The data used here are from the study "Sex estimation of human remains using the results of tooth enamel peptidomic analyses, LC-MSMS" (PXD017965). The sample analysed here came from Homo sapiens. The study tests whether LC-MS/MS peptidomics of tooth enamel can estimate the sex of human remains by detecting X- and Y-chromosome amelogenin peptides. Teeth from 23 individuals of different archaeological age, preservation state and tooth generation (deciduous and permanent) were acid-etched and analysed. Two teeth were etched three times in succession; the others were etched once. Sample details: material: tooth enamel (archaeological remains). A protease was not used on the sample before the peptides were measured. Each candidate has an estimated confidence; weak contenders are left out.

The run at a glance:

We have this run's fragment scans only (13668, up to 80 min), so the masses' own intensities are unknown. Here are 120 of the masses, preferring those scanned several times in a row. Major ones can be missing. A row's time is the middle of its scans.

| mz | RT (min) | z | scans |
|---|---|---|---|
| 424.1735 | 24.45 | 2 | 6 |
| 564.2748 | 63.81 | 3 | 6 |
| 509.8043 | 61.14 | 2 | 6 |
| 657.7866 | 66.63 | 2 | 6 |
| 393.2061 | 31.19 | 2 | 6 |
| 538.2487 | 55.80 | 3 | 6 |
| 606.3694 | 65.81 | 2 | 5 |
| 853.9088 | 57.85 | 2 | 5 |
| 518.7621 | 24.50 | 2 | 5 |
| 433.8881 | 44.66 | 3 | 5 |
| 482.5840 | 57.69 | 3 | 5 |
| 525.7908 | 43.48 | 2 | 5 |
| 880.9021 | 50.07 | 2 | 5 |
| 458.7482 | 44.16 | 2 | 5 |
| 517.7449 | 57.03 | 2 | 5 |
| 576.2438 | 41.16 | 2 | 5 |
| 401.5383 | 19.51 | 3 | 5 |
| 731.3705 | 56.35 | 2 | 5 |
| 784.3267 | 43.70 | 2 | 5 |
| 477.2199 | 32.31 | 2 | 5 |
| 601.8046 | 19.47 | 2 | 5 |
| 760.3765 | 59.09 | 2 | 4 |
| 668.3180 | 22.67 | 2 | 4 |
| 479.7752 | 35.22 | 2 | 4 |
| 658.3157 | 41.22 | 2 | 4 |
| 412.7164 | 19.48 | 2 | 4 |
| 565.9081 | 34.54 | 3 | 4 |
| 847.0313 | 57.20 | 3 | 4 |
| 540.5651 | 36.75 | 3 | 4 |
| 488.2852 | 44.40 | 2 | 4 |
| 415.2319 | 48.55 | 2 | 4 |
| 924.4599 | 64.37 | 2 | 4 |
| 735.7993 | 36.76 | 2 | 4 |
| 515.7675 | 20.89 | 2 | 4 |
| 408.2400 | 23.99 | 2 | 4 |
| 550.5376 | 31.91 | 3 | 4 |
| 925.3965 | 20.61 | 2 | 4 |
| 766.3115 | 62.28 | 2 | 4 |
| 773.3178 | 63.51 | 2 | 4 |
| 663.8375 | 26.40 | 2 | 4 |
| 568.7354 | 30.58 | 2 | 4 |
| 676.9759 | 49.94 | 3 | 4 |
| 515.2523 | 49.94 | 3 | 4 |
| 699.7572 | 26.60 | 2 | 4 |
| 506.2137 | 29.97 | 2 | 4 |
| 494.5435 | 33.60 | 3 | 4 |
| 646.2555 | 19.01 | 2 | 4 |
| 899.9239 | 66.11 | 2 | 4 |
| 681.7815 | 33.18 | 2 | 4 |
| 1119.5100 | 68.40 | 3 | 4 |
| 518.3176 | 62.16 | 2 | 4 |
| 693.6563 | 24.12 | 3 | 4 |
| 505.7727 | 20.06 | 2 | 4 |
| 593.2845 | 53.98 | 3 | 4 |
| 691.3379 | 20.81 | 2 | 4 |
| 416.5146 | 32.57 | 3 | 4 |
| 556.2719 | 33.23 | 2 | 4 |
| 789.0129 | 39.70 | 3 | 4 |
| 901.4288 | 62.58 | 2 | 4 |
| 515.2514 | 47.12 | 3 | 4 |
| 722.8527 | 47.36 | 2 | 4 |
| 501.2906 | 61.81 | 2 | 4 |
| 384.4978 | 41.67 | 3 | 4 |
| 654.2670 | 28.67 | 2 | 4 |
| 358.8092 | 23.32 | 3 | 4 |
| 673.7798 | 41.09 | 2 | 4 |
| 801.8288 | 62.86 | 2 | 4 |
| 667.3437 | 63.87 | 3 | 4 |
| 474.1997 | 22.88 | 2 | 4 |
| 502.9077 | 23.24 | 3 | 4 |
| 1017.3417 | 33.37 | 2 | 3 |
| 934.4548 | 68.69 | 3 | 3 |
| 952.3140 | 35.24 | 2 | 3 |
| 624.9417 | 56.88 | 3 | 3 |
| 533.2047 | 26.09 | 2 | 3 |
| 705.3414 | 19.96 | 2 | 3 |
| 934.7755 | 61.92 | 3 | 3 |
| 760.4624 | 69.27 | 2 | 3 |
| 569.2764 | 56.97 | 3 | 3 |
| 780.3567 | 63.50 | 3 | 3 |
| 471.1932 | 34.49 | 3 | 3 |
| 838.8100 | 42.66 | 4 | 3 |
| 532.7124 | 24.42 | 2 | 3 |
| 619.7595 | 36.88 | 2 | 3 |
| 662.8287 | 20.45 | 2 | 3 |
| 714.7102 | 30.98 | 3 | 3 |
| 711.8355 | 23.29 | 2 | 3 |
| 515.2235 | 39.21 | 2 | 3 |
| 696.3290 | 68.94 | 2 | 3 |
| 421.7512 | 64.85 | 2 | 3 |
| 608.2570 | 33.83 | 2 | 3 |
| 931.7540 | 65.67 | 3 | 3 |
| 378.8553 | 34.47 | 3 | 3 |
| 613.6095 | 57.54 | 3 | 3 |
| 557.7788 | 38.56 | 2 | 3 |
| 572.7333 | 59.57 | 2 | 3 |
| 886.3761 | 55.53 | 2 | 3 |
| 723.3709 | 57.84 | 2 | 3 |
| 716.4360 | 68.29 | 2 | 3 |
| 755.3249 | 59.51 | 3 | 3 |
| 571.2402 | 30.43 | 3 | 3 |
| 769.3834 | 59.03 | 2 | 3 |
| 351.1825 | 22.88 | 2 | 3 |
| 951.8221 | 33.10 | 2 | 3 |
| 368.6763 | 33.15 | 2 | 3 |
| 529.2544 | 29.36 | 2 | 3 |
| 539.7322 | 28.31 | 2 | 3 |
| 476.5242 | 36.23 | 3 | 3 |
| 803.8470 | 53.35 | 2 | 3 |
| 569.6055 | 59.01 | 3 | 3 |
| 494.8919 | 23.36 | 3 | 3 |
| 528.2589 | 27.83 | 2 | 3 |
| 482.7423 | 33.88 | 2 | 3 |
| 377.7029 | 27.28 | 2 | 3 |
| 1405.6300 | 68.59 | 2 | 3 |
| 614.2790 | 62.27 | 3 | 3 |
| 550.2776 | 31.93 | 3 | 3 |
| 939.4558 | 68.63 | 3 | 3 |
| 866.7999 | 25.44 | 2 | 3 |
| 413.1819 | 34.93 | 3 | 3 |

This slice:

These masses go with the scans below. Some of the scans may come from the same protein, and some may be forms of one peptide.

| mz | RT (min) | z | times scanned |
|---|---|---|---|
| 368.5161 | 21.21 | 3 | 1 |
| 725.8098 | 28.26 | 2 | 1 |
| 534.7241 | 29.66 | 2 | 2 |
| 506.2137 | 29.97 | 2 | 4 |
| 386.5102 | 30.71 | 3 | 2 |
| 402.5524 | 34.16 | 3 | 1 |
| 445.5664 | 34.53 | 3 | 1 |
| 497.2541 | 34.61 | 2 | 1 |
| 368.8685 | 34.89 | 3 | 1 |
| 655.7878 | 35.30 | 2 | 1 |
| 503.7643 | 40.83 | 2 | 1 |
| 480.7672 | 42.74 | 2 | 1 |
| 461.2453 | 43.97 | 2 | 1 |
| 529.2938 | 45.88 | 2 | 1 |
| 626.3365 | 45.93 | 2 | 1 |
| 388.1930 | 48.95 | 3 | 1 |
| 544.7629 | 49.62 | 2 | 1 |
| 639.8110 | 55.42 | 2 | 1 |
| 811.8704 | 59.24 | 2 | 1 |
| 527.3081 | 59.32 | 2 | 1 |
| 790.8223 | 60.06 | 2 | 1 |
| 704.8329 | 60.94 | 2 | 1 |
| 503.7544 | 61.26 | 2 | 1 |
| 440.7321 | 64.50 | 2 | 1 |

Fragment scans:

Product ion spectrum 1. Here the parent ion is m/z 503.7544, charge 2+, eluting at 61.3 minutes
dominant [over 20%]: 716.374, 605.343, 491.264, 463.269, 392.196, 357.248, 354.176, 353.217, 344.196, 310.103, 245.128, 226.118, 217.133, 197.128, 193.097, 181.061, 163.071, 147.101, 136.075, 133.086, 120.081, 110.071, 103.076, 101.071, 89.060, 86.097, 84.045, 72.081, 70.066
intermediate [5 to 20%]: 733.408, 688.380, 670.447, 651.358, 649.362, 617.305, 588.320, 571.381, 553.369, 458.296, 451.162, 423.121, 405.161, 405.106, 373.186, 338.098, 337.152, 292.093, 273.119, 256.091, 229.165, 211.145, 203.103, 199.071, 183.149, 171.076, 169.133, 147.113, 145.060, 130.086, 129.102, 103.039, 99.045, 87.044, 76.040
Rank 1: VPFFPQQSG
Assignment confidence: high
Close rivals: n/a
Ion assignments:
70.066: P immonium
491.264: b4+
84.045: Q-NH3 immonium
120.081: F immonium
392.196: int. PFF
72.081: V immonium
101.071: Q immonium
163.071: y2+
463.269: a4+
716.374: b6+
344.196: b3+
197.128: b2+
354.176: int. PQQ
273.119: y3-H2O+
169.133: a2+
617.305: int. PFFPQ
76.040: y1+
145.060: y2-H2O+
588.320: b5+
373.186: int. FPQ
688.380: a6+

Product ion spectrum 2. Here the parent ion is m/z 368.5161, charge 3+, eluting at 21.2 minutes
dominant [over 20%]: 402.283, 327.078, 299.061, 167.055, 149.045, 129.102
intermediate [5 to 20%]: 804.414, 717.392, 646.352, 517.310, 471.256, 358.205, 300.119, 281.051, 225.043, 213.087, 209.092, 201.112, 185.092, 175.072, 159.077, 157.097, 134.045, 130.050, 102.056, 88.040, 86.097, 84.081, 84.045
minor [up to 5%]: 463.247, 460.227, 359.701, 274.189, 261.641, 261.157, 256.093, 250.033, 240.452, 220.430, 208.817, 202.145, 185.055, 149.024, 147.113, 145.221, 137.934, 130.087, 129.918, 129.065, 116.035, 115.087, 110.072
Rank 1: SPDSAEDVRK
Assignment confidence: high
Close rivals: n/a
Ion assignments:
402.283: y3+
129.102: y1-H2O+
717.392: y6+
84.081: K-NH3 immonium
84.045: E-H2O immonium
102.056: E immonium
88.040: D immonium
646.352: y5+
517.310: y4+
157.097: a2+
185.092: b2+
300.119: b3+
804.414: y7+
460.227: y8++
147.113: y1+
130.087: y1-NH3+

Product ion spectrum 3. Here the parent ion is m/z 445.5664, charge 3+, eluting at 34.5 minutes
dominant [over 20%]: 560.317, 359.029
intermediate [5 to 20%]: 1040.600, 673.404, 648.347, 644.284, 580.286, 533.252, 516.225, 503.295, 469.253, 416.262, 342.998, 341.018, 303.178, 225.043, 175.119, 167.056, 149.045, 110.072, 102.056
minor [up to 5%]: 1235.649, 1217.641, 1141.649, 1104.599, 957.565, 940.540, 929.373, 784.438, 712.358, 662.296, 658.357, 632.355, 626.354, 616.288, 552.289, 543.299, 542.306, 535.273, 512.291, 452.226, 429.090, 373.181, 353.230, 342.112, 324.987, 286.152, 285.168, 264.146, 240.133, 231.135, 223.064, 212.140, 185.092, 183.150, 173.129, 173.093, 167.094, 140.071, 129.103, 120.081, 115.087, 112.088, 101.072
Rank 1: ETM[+15.9949]RQLGSLQR
Assignment confidence: high
Close rivals: n/a
Ion assignments:
560.317: y5+
533.252: int. TM[+15.9949]RQ
644.284: b5-H2O+
503.295: y4+
516.225: b4-H2O+
303.178: y2+
1040.600: y9-CH4SO+
175.119: y1+
416.262: y3+
673.404: y6+
102.056: a1+
286.152: y2-NH3+
542.306: y5-H2O+
101.072: Q immonium
1141.649: y10-CH4SO+
1104.599: y9+
957.565: y8+
940.540: y8-NH3+
112.088: R-NH3 immonium
784.438: y7-NH3+
662.296: b5+
285.168: y2-H2O+

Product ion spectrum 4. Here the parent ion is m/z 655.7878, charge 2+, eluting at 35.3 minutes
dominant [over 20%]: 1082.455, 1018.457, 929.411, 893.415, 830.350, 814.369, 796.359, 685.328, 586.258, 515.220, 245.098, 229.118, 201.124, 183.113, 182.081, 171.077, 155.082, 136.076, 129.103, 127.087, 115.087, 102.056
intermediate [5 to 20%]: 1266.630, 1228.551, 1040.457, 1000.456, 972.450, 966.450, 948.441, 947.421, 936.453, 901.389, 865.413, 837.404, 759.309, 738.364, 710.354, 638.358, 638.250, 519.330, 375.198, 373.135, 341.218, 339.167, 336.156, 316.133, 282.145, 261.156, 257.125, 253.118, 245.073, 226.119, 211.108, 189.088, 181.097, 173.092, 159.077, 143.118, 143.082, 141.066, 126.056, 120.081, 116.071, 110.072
Rank 1: EVAGGREDPM[+15.9949]AY
Assignment confidence: fairly high
Close rivals: n/a
Ion assignments:
796.359: b8-H2O+
201.124: a2+
136.076: Y immonium
1018.457: y10-CH4SO+
814.369: b8+
893.415: b9-H2O+
182.081: y1+
102.056: a1+
1082.455: y10+
229.118: b2+
253.118: y2+
211.108: b2-H2O+
947.421: y9-CH4SO+
336.156: y3-CH4SO+
316.133: int. PM[+15.9949]A
282.145: b3-H2O+
339.167: b4-H2O+

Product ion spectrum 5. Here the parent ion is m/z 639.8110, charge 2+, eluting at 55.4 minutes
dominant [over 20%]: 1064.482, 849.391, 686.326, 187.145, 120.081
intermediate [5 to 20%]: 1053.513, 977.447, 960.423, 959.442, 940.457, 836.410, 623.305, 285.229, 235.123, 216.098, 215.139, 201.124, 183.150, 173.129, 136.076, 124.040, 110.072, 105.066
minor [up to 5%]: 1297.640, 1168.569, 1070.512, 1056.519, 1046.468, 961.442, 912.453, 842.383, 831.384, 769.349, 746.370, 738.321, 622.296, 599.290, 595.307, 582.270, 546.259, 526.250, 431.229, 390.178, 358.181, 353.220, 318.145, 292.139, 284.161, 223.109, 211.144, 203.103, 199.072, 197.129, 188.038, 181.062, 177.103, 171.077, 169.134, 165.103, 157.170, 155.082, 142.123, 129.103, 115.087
Rank 1: TLSQYSRYGFG
Assignment confidence: high
Close rivals: n/a
Ion assignments:
1064.482: y9+
187.145: a2+
849.391: y7+
120.081: F immonium
686.326: y6+
215.139: b2+
977.447: y8+
201.124: int. LS
216.098: int. SQ
136.076: Y immonium
173.129: int. LS-CO
960.423: y8-NH3+
959.442: y8-H2O+
1046.468: y9-H2O+
223.109: y2+
1056.519: b9+
599.290: y5+
582.270: y5-NH3+
831.384: y7-H2O+
197.129: b2-H2O+
284.161: b3-H2O+

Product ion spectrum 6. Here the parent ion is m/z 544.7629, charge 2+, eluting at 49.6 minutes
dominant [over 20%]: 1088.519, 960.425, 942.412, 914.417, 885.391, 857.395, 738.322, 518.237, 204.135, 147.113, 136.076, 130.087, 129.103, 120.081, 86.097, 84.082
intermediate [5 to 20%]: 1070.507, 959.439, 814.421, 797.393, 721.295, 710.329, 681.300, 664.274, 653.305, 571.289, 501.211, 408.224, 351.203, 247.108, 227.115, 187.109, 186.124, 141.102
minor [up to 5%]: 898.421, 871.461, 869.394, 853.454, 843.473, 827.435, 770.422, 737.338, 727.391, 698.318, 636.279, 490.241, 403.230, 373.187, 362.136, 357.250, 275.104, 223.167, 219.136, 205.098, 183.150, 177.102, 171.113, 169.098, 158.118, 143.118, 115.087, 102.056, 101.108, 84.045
Rank 1: [-17.0265]-QYSRYGFGK
Assignment confidence: high
Close rivals: n/a
Ion assignments:
857.395: a7+
1088.519: p+
84.082: K-NH3 immonium
129.103: y1-H2O+
738.322: b6+
204.135: y2+
942.412: b8+
120.081: F immonium
885.391: b7+
130.087: y1-NH3+
914.417: a8+
147.113: y1+
518.237: b4+
136.076: Y immonium
186.124: y2-H2O+
247.108: a2+
710.329: a6+
408.224: y4+
571.289: y5+
501.211: b4-NH3+
653.305: a5+
681.300: b5+
721.295: b6-NH3+
187.109: y2-NH3+
351.203: y3+
814.421: y7+
797.393: y7-NH3+
664.274: b5-NH3+
362.136: b3+
101.108: K immonium
205.098: int. GF
84.045: a1+
490.241: a4+
727.391: y6+
177.102: int. GF-CO
275.104: b2+

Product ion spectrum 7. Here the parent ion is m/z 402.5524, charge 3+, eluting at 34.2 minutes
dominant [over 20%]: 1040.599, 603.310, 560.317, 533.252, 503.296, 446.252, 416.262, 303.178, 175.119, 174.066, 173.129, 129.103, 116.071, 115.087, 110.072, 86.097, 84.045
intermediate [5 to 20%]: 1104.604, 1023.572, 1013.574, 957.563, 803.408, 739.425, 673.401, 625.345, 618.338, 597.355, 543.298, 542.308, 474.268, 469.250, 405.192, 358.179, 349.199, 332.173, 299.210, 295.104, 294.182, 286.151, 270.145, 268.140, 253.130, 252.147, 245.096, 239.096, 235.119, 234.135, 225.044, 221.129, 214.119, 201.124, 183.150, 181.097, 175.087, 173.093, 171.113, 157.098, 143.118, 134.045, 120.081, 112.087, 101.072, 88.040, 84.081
Against scan 3, the neutral mass is about 129.04 Da lighter. Recurring here: scan 3's y1+, y2+, y3+, y4+, y5+, y6+, y8+ and y9+. Moved by the same mass: that scan's b5+ to 533.252 (b4+ here).
Rank 1: TM[+15.9949]RQLGSLQR
Assignment confidence: high
Close rivals: n/a
Ion assignments:
86.097: L/I immonium
560.317: y5+
1040.599: y9-CH4SO+
503.296: y4+
175.119: y1+
84.045: Q-NH3 immonium
533.252: b4+
303.178: y2+
416.262: y3+
957.563: y8+
1104.604: y9+
542.308: y5-H2O+
286.151: y2-NH3+
405.192: b3+
673.401: y6+
469.250: b4-CH4SO+
101.072: Q immonium
112.087: R-NH3 immonium

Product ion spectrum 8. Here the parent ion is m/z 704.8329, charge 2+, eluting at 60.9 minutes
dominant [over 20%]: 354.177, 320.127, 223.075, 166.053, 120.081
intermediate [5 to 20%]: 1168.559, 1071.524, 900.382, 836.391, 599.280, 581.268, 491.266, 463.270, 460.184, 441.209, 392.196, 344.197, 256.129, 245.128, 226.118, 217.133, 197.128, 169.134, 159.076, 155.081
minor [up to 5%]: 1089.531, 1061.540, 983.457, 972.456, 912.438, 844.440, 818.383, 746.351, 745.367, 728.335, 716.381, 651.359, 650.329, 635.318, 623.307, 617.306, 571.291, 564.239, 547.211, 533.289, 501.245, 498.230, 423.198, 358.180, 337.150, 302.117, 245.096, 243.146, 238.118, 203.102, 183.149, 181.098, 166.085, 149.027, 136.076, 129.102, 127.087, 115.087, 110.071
Against scan 1, the neutral mass is about 402.16 Da heavier. The peaks in common include scan 1's b2+, b3+, b4+ and b6+.
Rank 1: VPFFPQQSGTPGM[+15.9949]
Assignment confidence: high
Close rivals: n/a
Ion assignments:
320.127: y3+
223.075: y2+
166.053: y1+
120.081: F immonium
354.177: int. PQQ
392.196: int. PFF
245.128: int. PF
256.129: y3-CH4SO+
155.081: int. PG
226.118: int. PQ
344.197: b3+
491.266: b4+
197.128: b2+
463.270: a4+
217.133: int. PF-CO
900.382: y9-H2O+
159.076: y2-CH4SO+
1071.524: b10-H2O+
169.134: a2+
599.280: int. PQQSGT
460.184: y5-H2O+
441.209: int. PQQS
617.306: int. PFFPQ
745.367: int. PFFPQQ
844.440: b7+
1089.531: b10+
127.087: int. PG-CO
1061.540: a10+
498.230: int. PQQSG
716.381: b6+
302.117: y3-H2O+
501.245: int. FPQQ

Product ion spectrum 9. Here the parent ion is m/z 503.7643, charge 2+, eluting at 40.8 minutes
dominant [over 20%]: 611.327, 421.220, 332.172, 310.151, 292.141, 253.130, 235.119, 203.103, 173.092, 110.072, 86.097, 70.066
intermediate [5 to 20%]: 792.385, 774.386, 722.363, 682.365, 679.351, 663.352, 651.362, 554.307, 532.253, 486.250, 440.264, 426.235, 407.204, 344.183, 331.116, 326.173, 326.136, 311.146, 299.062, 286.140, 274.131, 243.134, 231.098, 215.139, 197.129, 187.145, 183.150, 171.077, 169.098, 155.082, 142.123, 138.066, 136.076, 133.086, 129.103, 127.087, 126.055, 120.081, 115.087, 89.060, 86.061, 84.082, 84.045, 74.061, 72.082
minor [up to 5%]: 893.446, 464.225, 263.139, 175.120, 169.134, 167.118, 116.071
Rank 1: LTELEPAPH
Assignment confidence: high
Close rivals: n/a
Ion assignments:
110.072: H immonium
70.066: P immonium
235.119: y2-H2O+
86.097: L/I immonium
253.130: y2+
332.172: y6++
421.220: y4+
203.103: int. TE-CO
197.129: b2-H2O+
138.066: y1-H2O+
187.145: a2+
532.253: y5-H2O+
215.139: b2+
84.045: E-H2O immonium
326.173: b3-H2O+
231.098: int. TE
792.385: y7+
663.352: y6+
243.134: int. EL
344.183: b3+
74.061: T immonium
169.098: int. PA
774.386: y7-H2O+
893.446: y8+

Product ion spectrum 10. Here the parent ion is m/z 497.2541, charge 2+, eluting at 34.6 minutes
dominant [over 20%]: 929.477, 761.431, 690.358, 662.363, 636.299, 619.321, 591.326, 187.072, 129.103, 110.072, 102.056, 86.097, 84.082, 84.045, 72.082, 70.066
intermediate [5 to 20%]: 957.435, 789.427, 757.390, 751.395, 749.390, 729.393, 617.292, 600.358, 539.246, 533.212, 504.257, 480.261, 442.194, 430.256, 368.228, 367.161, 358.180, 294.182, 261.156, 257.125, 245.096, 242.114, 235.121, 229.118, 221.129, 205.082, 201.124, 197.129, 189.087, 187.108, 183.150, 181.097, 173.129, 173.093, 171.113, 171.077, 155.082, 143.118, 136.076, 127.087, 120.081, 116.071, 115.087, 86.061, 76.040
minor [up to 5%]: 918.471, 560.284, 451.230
Rank 1: [-17.0265]-QLKEHAVEG
Assignment confidence: fairly high
Close rivals: n/a
Ion assignments:
690.358: b6+
619.321: b5+
187.072: y2-H2O+
72.082: V immonium
86.097: L/I immonium
761.431: a7+
662.363: a6+
591.326: a5+
84.082: K-NH3 immonium
84.045: a1+
110.072: H immonium
102.056: E immonium
789.427: b7+
197.129: a2+
205.082: y2+
76.040: y1+
918.471: b8+
451.230: b8-NH3++

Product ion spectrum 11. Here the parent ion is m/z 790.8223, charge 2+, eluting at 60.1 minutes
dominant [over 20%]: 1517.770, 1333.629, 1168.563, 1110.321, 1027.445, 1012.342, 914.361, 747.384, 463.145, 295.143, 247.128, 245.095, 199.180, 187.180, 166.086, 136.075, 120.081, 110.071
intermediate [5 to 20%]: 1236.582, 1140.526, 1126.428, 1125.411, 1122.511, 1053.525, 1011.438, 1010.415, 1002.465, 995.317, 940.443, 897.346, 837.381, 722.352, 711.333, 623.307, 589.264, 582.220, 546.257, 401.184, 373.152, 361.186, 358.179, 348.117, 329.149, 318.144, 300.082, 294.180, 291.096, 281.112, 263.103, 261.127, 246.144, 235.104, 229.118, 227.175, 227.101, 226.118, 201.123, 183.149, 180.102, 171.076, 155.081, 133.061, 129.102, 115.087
Rank 1: no reliable match

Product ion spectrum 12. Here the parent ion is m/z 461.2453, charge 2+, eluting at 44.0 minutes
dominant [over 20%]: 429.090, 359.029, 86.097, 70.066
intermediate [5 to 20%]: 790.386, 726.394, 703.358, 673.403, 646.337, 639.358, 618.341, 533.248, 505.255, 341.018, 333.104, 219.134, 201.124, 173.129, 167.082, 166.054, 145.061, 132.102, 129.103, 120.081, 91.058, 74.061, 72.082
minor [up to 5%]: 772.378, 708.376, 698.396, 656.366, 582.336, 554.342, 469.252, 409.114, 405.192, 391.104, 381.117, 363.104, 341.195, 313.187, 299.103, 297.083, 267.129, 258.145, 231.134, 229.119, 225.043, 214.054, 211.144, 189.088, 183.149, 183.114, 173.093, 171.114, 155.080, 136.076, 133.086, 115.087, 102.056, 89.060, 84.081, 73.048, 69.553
Relative to scan 7, this peptide measures about 284.16 Da lighter. The peaks in common include that scan's b3+ and b4+. Moved by the same mass: scan 7's y3+ to 132.102 (y1+ here), y4+ to 219.134 (y2+ here), y8+ to 673.403 (y6+ here).
Rank 1: TM[+15.9949]RQLGSL
Assignment confidence: high
Close rivals: n/a
Ion assignments:
86.097: L/I immonium
132.102: y1+
219.134: y2+
639.358: b6-CH4SO+
618.341: a5+
703.358: b6+
74.061: a1+
646.337: b5+
533.248: b4+
673.403: y6+
790.386: b7+
505.255: a4+
726.394: b7-CH4SO+
201.124: y2-H2O+
258.145: y3-H2O+
772.378: b7-H2O+
582.336: b5-CH4SO+
405.192: b3+
469.252: b4-CH4SO+
267.129: b4++
341.195: b3-CH4SO+

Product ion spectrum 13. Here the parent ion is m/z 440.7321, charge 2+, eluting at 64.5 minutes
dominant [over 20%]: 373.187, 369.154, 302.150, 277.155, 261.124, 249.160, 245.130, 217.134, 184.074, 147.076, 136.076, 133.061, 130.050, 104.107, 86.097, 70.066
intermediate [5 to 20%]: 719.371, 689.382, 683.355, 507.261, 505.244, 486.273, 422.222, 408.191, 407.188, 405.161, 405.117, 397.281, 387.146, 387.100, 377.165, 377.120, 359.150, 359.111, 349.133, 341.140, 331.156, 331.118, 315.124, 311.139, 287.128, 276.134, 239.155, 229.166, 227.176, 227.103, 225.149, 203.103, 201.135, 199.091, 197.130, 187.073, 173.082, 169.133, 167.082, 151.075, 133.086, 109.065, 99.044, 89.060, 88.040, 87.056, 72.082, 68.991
Rank 1: LYVPFGAN
Assignment confidence: fairly high
Close rivals: n/a
Ion assignments:
133.061: y1+
70.066: P immonium
249.160: a2+
302.150: int. PFG
277.155: b2+
86.097: L/I immonium
136.076: Y immonium
373.187: int. PFGA
261.124: y3+
87.056: N immonium
408.191: y4+
72.082: V immonium
507.261: int. YVPF
505.244: y5+
187.073: y2-NH3+
276.134: int. FGA

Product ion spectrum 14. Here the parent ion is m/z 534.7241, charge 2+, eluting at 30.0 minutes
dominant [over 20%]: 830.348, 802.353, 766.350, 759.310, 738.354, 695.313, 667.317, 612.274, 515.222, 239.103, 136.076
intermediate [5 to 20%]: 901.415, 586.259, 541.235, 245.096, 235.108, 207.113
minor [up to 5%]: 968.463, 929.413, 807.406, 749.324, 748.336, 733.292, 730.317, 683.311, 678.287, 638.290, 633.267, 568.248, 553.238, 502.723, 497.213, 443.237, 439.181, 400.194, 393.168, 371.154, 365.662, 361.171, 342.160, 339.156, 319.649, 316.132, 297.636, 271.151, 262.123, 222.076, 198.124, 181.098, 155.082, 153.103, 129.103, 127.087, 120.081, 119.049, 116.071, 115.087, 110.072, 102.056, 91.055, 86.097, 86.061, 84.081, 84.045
Rank 1: GGREDPM[+15.9949]AYG
Assignment confidence: high
Close rivals: n/a
Ion assignments:
136.076: Y immonium
759.310: b7+
515.222: b5+
695.313: b7-CH4SO+
830.348: b8+
766.350: b8-CH4SO+
802.353: a8+
239.103: y2+
612.274: b6+
207.113: int. AY-CO
245.096: int. PM[+15.9949]
235.108: int. AY
497.213: b9++
316.132: int. PM[+15.9949]A
929.413: b9-CH4SO+
84.045: E-H2O immonium
271.151: b3+
371.154: b7-H2O++
502.723: p-CH4SO++
102.056: E immonium
400.194: b4+
297.636: b6-H2O++

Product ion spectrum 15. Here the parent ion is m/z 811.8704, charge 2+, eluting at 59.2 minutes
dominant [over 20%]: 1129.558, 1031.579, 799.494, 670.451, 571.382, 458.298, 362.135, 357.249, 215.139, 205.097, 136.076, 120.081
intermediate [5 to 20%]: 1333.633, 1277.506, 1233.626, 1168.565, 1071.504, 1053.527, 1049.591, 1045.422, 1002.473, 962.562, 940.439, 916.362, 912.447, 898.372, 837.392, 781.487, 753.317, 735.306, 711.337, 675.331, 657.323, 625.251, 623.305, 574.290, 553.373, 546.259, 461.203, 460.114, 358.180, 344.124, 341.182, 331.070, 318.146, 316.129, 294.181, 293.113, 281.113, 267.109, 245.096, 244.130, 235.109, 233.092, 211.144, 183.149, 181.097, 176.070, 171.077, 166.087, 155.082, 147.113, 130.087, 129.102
Rank 1: EHETQQYEYSLPV
Assignment confidence: high
Close rivals: n/a
Ion assignments:
215.139: y2+
136.076: Y immonium
1045.422: b8+
735.306: b6-H2O+
753.317: b6+
1277.506: b10-H2O+
898.372: b7-H2O+
267.109: b2+

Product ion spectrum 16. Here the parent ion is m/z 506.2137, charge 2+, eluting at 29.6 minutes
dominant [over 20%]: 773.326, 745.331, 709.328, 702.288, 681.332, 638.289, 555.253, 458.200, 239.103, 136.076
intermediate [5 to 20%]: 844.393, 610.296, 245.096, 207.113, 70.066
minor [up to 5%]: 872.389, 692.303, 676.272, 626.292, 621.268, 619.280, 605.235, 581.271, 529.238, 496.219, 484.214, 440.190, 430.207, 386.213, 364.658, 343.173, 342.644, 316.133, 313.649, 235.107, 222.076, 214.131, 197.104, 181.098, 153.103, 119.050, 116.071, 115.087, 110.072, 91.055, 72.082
Compared with scan 14, this peptide measures about 57.02 Da lighter. The peaks in common include scan 14's y2+. Shifted by that mass: that scan's b3+ to 214.131 (b2+ here), b4+ to 343.173 (b3+ here), b5+ to 458.200 (b4+ here), b6+ to 555.253 (b5+ here), b7+ to 702.288 (b6+ here).
Rank 1: GREDPM[+15.9949]AYG
Assignment confidence: high
Close rivals: n/a
Ion assignments:
136.076: Y immonium
702.288: b6+
458.200: b4+
773.326: b7+
709.328: b7-CH4SO+
745.331: a7+
555.253: b5+
239.103: y2+
638.289: b6-CH4SO+
70.066: P immonium
207.113: int. AY-CO
245.096: int. PM[+15.9949]
872.389: b8-CH4SO+
235.107: int. AY
316.133: int. PM[+15.9949]A
440.190: b4-H2O+
197.104: b2-NH3+
214.131: b2+
343.173: b3+
342.644: b6-H2O++
430.207: a4+

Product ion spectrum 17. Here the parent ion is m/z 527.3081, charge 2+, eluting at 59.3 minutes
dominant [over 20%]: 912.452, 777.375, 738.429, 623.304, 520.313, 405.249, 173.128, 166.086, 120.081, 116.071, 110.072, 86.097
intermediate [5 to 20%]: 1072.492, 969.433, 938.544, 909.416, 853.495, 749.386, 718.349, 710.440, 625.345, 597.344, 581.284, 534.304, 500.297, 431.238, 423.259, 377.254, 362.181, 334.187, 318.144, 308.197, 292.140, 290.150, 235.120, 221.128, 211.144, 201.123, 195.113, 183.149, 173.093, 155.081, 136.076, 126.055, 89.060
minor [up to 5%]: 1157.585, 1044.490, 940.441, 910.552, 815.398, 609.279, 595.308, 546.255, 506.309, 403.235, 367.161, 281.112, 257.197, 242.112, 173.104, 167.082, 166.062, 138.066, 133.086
Rank 1: SLPVHPPPLP
Assignment confidence: fairly high
Close rivals: n/a
Ion assignments:
116.071: y1+
173.128: a2+
86.097: L/I immonium
520.313: y5+
405.249: y4-H2O+
110.072: H immonium
423.259: y4+
211.144: y2-H2O+
201.123: b2+
334.187: int. PVH
853.495: y8+
534.304: b5+
431.238: int. PVHP
625.345: int. PVHPPP
308.197: y3-H2O+
938.544: b9+
910.552: a9+
506.309: a5+

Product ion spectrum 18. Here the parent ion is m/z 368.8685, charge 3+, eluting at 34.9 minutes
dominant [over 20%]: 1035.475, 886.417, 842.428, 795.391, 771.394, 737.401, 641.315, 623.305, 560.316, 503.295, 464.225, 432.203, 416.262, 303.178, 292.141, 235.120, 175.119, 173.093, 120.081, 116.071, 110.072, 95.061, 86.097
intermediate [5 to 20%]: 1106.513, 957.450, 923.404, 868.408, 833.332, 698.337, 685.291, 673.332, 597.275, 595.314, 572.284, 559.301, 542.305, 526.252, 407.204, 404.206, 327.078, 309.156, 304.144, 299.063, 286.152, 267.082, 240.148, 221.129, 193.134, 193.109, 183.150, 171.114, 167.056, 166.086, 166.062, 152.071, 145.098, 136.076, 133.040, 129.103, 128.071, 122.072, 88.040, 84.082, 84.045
Compared with scan 7, this peptide measures about 101.05 Da lighter. The peaks in common include scan 7's y1+, y2+, y3+, y4+ and y5+. Moved by the same mass: that scan's b3+ to 304.144 (b2+ here), b4+ to 432.203 (b3+ here).
Rank 1: M[+15.9949]RQLGSLQR
Assignment confidence: high
Close rivals: n/a
Ion assignments:
86.097: L/I immonium
560.316: y5+
432.203: b3+
303.178: y2+
503.295: y4+
175.119: y1+
416.262: y3+
84.045: Q-NH3 immonium
286.152: y2-NH3+
404.206: a3+
304.144: b2+
542.305: y5-H2O+
240.148: b2-CH4SO+

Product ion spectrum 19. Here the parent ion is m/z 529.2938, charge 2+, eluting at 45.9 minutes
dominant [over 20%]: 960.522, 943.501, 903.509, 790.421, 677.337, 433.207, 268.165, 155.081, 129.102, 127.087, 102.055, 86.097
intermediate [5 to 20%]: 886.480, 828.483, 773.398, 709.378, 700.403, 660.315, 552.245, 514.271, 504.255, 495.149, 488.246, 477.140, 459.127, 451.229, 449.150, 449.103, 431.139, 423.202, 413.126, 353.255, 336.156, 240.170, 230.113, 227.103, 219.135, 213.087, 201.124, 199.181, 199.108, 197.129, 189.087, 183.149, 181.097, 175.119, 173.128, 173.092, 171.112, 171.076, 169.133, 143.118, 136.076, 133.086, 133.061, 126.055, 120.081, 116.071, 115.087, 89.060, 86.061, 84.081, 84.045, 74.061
Rank 1: PGLIYRQPN
Assignment confidence: high
Close rivals: n/a
Ion assignments:
86.097: L/I immonium
155.081: b2+
960.522: y8+
677.337: y5+
790.421: y6+
268.165: b3+
903.509: y7+
943.501: y8-NH3+
127.087: a2+
230.113: y2+
660.315: y5-NH3+
84.045: Q-NH3 immonium
773.398: y6-NH3+
136.076: Y immonium
171.112: int. GL
514.271: y4+
143.118: int. GL-CO
133.061: y1+
886.480: y7-NH3+
213.087: y2-NH3+
240.170: a3+

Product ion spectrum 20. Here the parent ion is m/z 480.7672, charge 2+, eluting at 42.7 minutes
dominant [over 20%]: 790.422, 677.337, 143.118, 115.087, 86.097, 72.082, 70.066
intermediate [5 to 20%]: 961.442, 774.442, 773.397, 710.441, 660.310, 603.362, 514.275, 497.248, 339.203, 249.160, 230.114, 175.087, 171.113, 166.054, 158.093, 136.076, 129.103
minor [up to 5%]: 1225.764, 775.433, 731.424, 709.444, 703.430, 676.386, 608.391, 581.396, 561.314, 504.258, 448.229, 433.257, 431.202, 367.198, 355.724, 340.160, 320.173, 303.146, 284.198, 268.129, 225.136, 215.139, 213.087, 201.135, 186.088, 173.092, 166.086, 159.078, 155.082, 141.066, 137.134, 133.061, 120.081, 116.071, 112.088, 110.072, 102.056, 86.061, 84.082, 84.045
Compared with scan 19, the neutral mass is about 97.05 Da lighter. Recurring here: that scan's y1+, y2+, y4+, y5+ and y6+. Moved by the same mass: that scan's b3+ to 171.113 (b2+ here).
Rank 1: GLIYRQPN
Assignment confidence: high
Close rivals: n/a
Ion assignments:
86.097: L/I immonium
677.337: y5+
70.066: P immonium
143.118: a2+
790.422: y6+
660.310: y5-NH3+
514.275: y4+
171.113: b2+
230.114: y2+
773.397: y6-NH3+
497.248: y4-NH3+
136.076: Y immonium
603.362: b5+
561.314: int. IYRQ
731.424: b6+
133.061: y1+
433.257: int. IYR
320.173: int. YR
703.430: a6+
284.198: b3+
448.229: int. YRQ
84.045: Q-NH3 immonium
213.087: y2-NH3+
112.088: R-NH3 immonium
340.160: y3-H2O+

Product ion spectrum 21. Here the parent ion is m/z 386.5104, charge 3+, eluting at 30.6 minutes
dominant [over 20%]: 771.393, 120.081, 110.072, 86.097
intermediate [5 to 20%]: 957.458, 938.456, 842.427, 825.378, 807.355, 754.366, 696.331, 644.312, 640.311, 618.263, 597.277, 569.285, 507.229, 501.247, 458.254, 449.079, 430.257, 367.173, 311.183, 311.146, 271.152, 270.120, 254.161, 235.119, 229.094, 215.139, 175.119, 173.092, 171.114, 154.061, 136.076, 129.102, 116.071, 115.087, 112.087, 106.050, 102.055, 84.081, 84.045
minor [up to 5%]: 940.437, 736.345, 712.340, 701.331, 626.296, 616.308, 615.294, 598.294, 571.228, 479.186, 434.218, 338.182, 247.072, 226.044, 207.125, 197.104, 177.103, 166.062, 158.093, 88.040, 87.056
Rank 1: RPGFEGM[+15.9949]PHN
Assignment confidence: high
Close rivals: n/a
Ion assignments:
120.081: F immonium
110.072: H immonium
311.183: b3+
367.173: y3+
84.045: E-H2O immonium
458.254: b4+
644.312: b6+
569.285: b5-H2O+
430.257: a4+
102.055: E immonium
254.161: b2+
507.229: y5-CH4SO+
270.120: y2+
112.087: R-NH3 immonium
87.056: N immonium
571.228: y5+

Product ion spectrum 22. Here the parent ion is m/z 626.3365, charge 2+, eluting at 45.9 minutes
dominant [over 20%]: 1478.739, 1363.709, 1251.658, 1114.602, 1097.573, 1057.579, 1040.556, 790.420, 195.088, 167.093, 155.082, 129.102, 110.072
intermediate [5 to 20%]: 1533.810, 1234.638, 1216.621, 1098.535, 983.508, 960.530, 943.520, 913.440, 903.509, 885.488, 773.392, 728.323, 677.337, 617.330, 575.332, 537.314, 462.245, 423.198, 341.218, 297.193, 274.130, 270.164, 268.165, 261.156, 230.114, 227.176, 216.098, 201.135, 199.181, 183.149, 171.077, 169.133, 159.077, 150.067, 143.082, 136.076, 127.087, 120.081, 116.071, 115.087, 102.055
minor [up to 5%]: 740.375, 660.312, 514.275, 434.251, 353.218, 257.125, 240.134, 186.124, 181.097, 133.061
Against scan 19, the neutral mass is about 194.09 Da heavier. Shared peaks include scan 19's y1+, y2+, y4+, y5+, y6+, y7+ and y8+. Shifted by that mass: that scan's b3+ to 462.245 (b5+ here).
Rank 1: HGPGLIYRQPN
Assignment confidence: high
Close rivals: n/a
Ion assignments:
110.072: H immonium
1057.579: y9+
195.088: b2+
1114.602: y10+
1251.658: p+
1040.556: y9-NH3+
1097.573: y10-NH3+
790.420: y6+
167.093: a2+
155.082: int. GP
677.337: y5+
960.530: y8+
127.087: int. GP-CO
230.114: y2+
773.392: y6-NH3+
903.509: y7+
136.076: Y immonium
575.332: b6+
274.130: b3-H2O+
617.330: p-H2O++
462.245: b5+
268.165: int. PGL
227.176: int. LI
199.181: int. LI-CO
660.312: y5-NH3+
133.061: y1+
434.251: a5+
514.275: y4+

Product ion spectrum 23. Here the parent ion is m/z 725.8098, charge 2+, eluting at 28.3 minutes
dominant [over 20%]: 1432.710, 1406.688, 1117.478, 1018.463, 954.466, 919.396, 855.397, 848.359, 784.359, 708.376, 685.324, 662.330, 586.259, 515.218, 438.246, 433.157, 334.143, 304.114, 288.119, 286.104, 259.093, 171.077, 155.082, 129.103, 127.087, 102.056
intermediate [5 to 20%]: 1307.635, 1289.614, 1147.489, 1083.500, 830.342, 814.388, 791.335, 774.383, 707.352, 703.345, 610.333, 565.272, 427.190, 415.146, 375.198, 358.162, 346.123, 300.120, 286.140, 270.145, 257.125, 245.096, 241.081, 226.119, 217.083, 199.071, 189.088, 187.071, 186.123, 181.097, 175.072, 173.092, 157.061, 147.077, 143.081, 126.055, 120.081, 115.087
Rank 1: SSEEVAGGREDPM[+15.9949]A
Assignment confidence: high
Close rivals: n/a
Ion assignments:
919.396: y9+
855.397: b9-H2O+
848.359: y8+
1117.478: b11+
784.359: y8-CH4SO+
334.143: y3+
1018.463: y10+
433.157: b4+
286.104: b3-H2O+
954.466: y10-CH4SO+
102.056: E immonium
304.114: b3+
157.061: b2-H2O+
415.146: b4-H2O+
791.335: y7+
175.072: b2+
830.342: y8-H2O+
147.077: a2+
270.145: y3-CH4SO+
173.092: y2-CH4SO+
346.123: int. SEE
358.162: int. EEV

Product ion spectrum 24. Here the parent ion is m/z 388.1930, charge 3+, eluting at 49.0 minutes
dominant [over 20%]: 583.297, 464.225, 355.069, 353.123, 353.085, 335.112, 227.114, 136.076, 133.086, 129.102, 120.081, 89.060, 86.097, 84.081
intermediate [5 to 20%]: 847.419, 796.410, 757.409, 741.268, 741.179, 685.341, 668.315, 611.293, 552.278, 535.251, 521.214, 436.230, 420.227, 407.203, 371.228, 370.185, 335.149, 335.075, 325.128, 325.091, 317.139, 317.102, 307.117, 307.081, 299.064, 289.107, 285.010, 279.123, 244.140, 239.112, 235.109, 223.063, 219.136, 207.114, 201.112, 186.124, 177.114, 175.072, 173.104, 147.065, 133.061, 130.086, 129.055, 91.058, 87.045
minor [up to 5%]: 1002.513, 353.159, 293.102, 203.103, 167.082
Rank 1: SRYGFGKSFN
Assignment confidence: high
Close rivals: n/a
Ion assignments:
120.081: F immonium
464.225: b4+
583.297: a5+
84.081: K-NH3 immonium
136.076: Y immonium
227.114: b2-NH3+
552.278: y5+
133.061: y1+
436.230: a4+
244.140: b2+
668.315: b6+
796.410: b7+
535.251: y5-NH3+
420.227: int. FGKS
611.293: b5+
407.203: b3+

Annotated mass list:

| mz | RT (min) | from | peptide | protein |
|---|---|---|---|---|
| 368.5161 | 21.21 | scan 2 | SPDSAEDVRK | AHSG |
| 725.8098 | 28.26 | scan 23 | SSEEVAGGREDPM[+15.9949]A | AMBN |
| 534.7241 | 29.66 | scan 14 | GGREDPM[+15.9949]AYG | AMBN |
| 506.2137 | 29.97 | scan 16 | GREDPM[+15.9949]AYG | AMBN |
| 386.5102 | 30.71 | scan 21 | RPGFEGM[+15.9949]PHN | AMBN |
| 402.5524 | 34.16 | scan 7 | TM[+15.9949]RQLGSLQR | AMBN |
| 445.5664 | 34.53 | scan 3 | ETM[+15.9949]RQLGSLQR | AMBN |
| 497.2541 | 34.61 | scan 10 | [-17.0265]-QLKEHAVEG | AHSG |
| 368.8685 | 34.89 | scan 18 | M[+15.9949]RQLGSLQR | AMBN |
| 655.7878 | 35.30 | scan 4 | EVAGGREDPM[+15.9949]AY | AMBN |
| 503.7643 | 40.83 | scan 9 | LTELEPAPH | AMBN |
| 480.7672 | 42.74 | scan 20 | GLIYRQPN | AHSG |
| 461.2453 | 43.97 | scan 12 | TM[+15.9949]RQLGSL | AMBN |
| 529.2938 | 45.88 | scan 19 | PGLIYRQPN | AHSG |
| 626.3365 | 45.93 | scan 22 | HGPGLIYRQPN | AHSG |
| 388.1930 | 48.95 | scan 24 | SRYGFGKSFN | AMBN |
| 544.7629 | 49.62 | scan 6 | [-17.0265]-QYSRYGFGK | AMBN |
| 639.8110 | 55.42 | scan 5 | TLSQYSRYGFG | AMBN |
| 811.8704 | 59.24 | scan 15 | EHETQQYEYSLPV | AMBN |
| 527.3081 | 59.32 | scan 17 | SLPVHPPPLP | AMBN |
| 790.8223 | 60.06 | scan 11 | unassigned | - |
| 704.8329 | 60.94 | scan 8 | VPFFPQQSGTPGM[+15.9949] | AMBN |
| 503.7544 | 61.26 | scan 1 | VPFFPQQSG | AMBN |
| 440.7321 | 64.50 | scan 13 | LYVPFGAN | AMBN |

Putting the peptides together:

- Scans 1, 3, 4, 5, 6, 7, 8, 9, 12, 13, 14, 15, 16, 17, 18, 21, 23 and 24: 18 peptides of Ameloblastin (AMBN, Q9NP70). These scans cover residues 27-39, 45-55, 58-72, 93-111, 242-249, 261-276, 286-295 and 342-350 of its 447 residues.
- Scans 2, 10, 19, 20 and 22: 5 peptides of Alpha-2-HS-glycoprotein (AHSG, P02765). These scans cover residues 21-31, 104-112 and 135-144 of its 367 residues.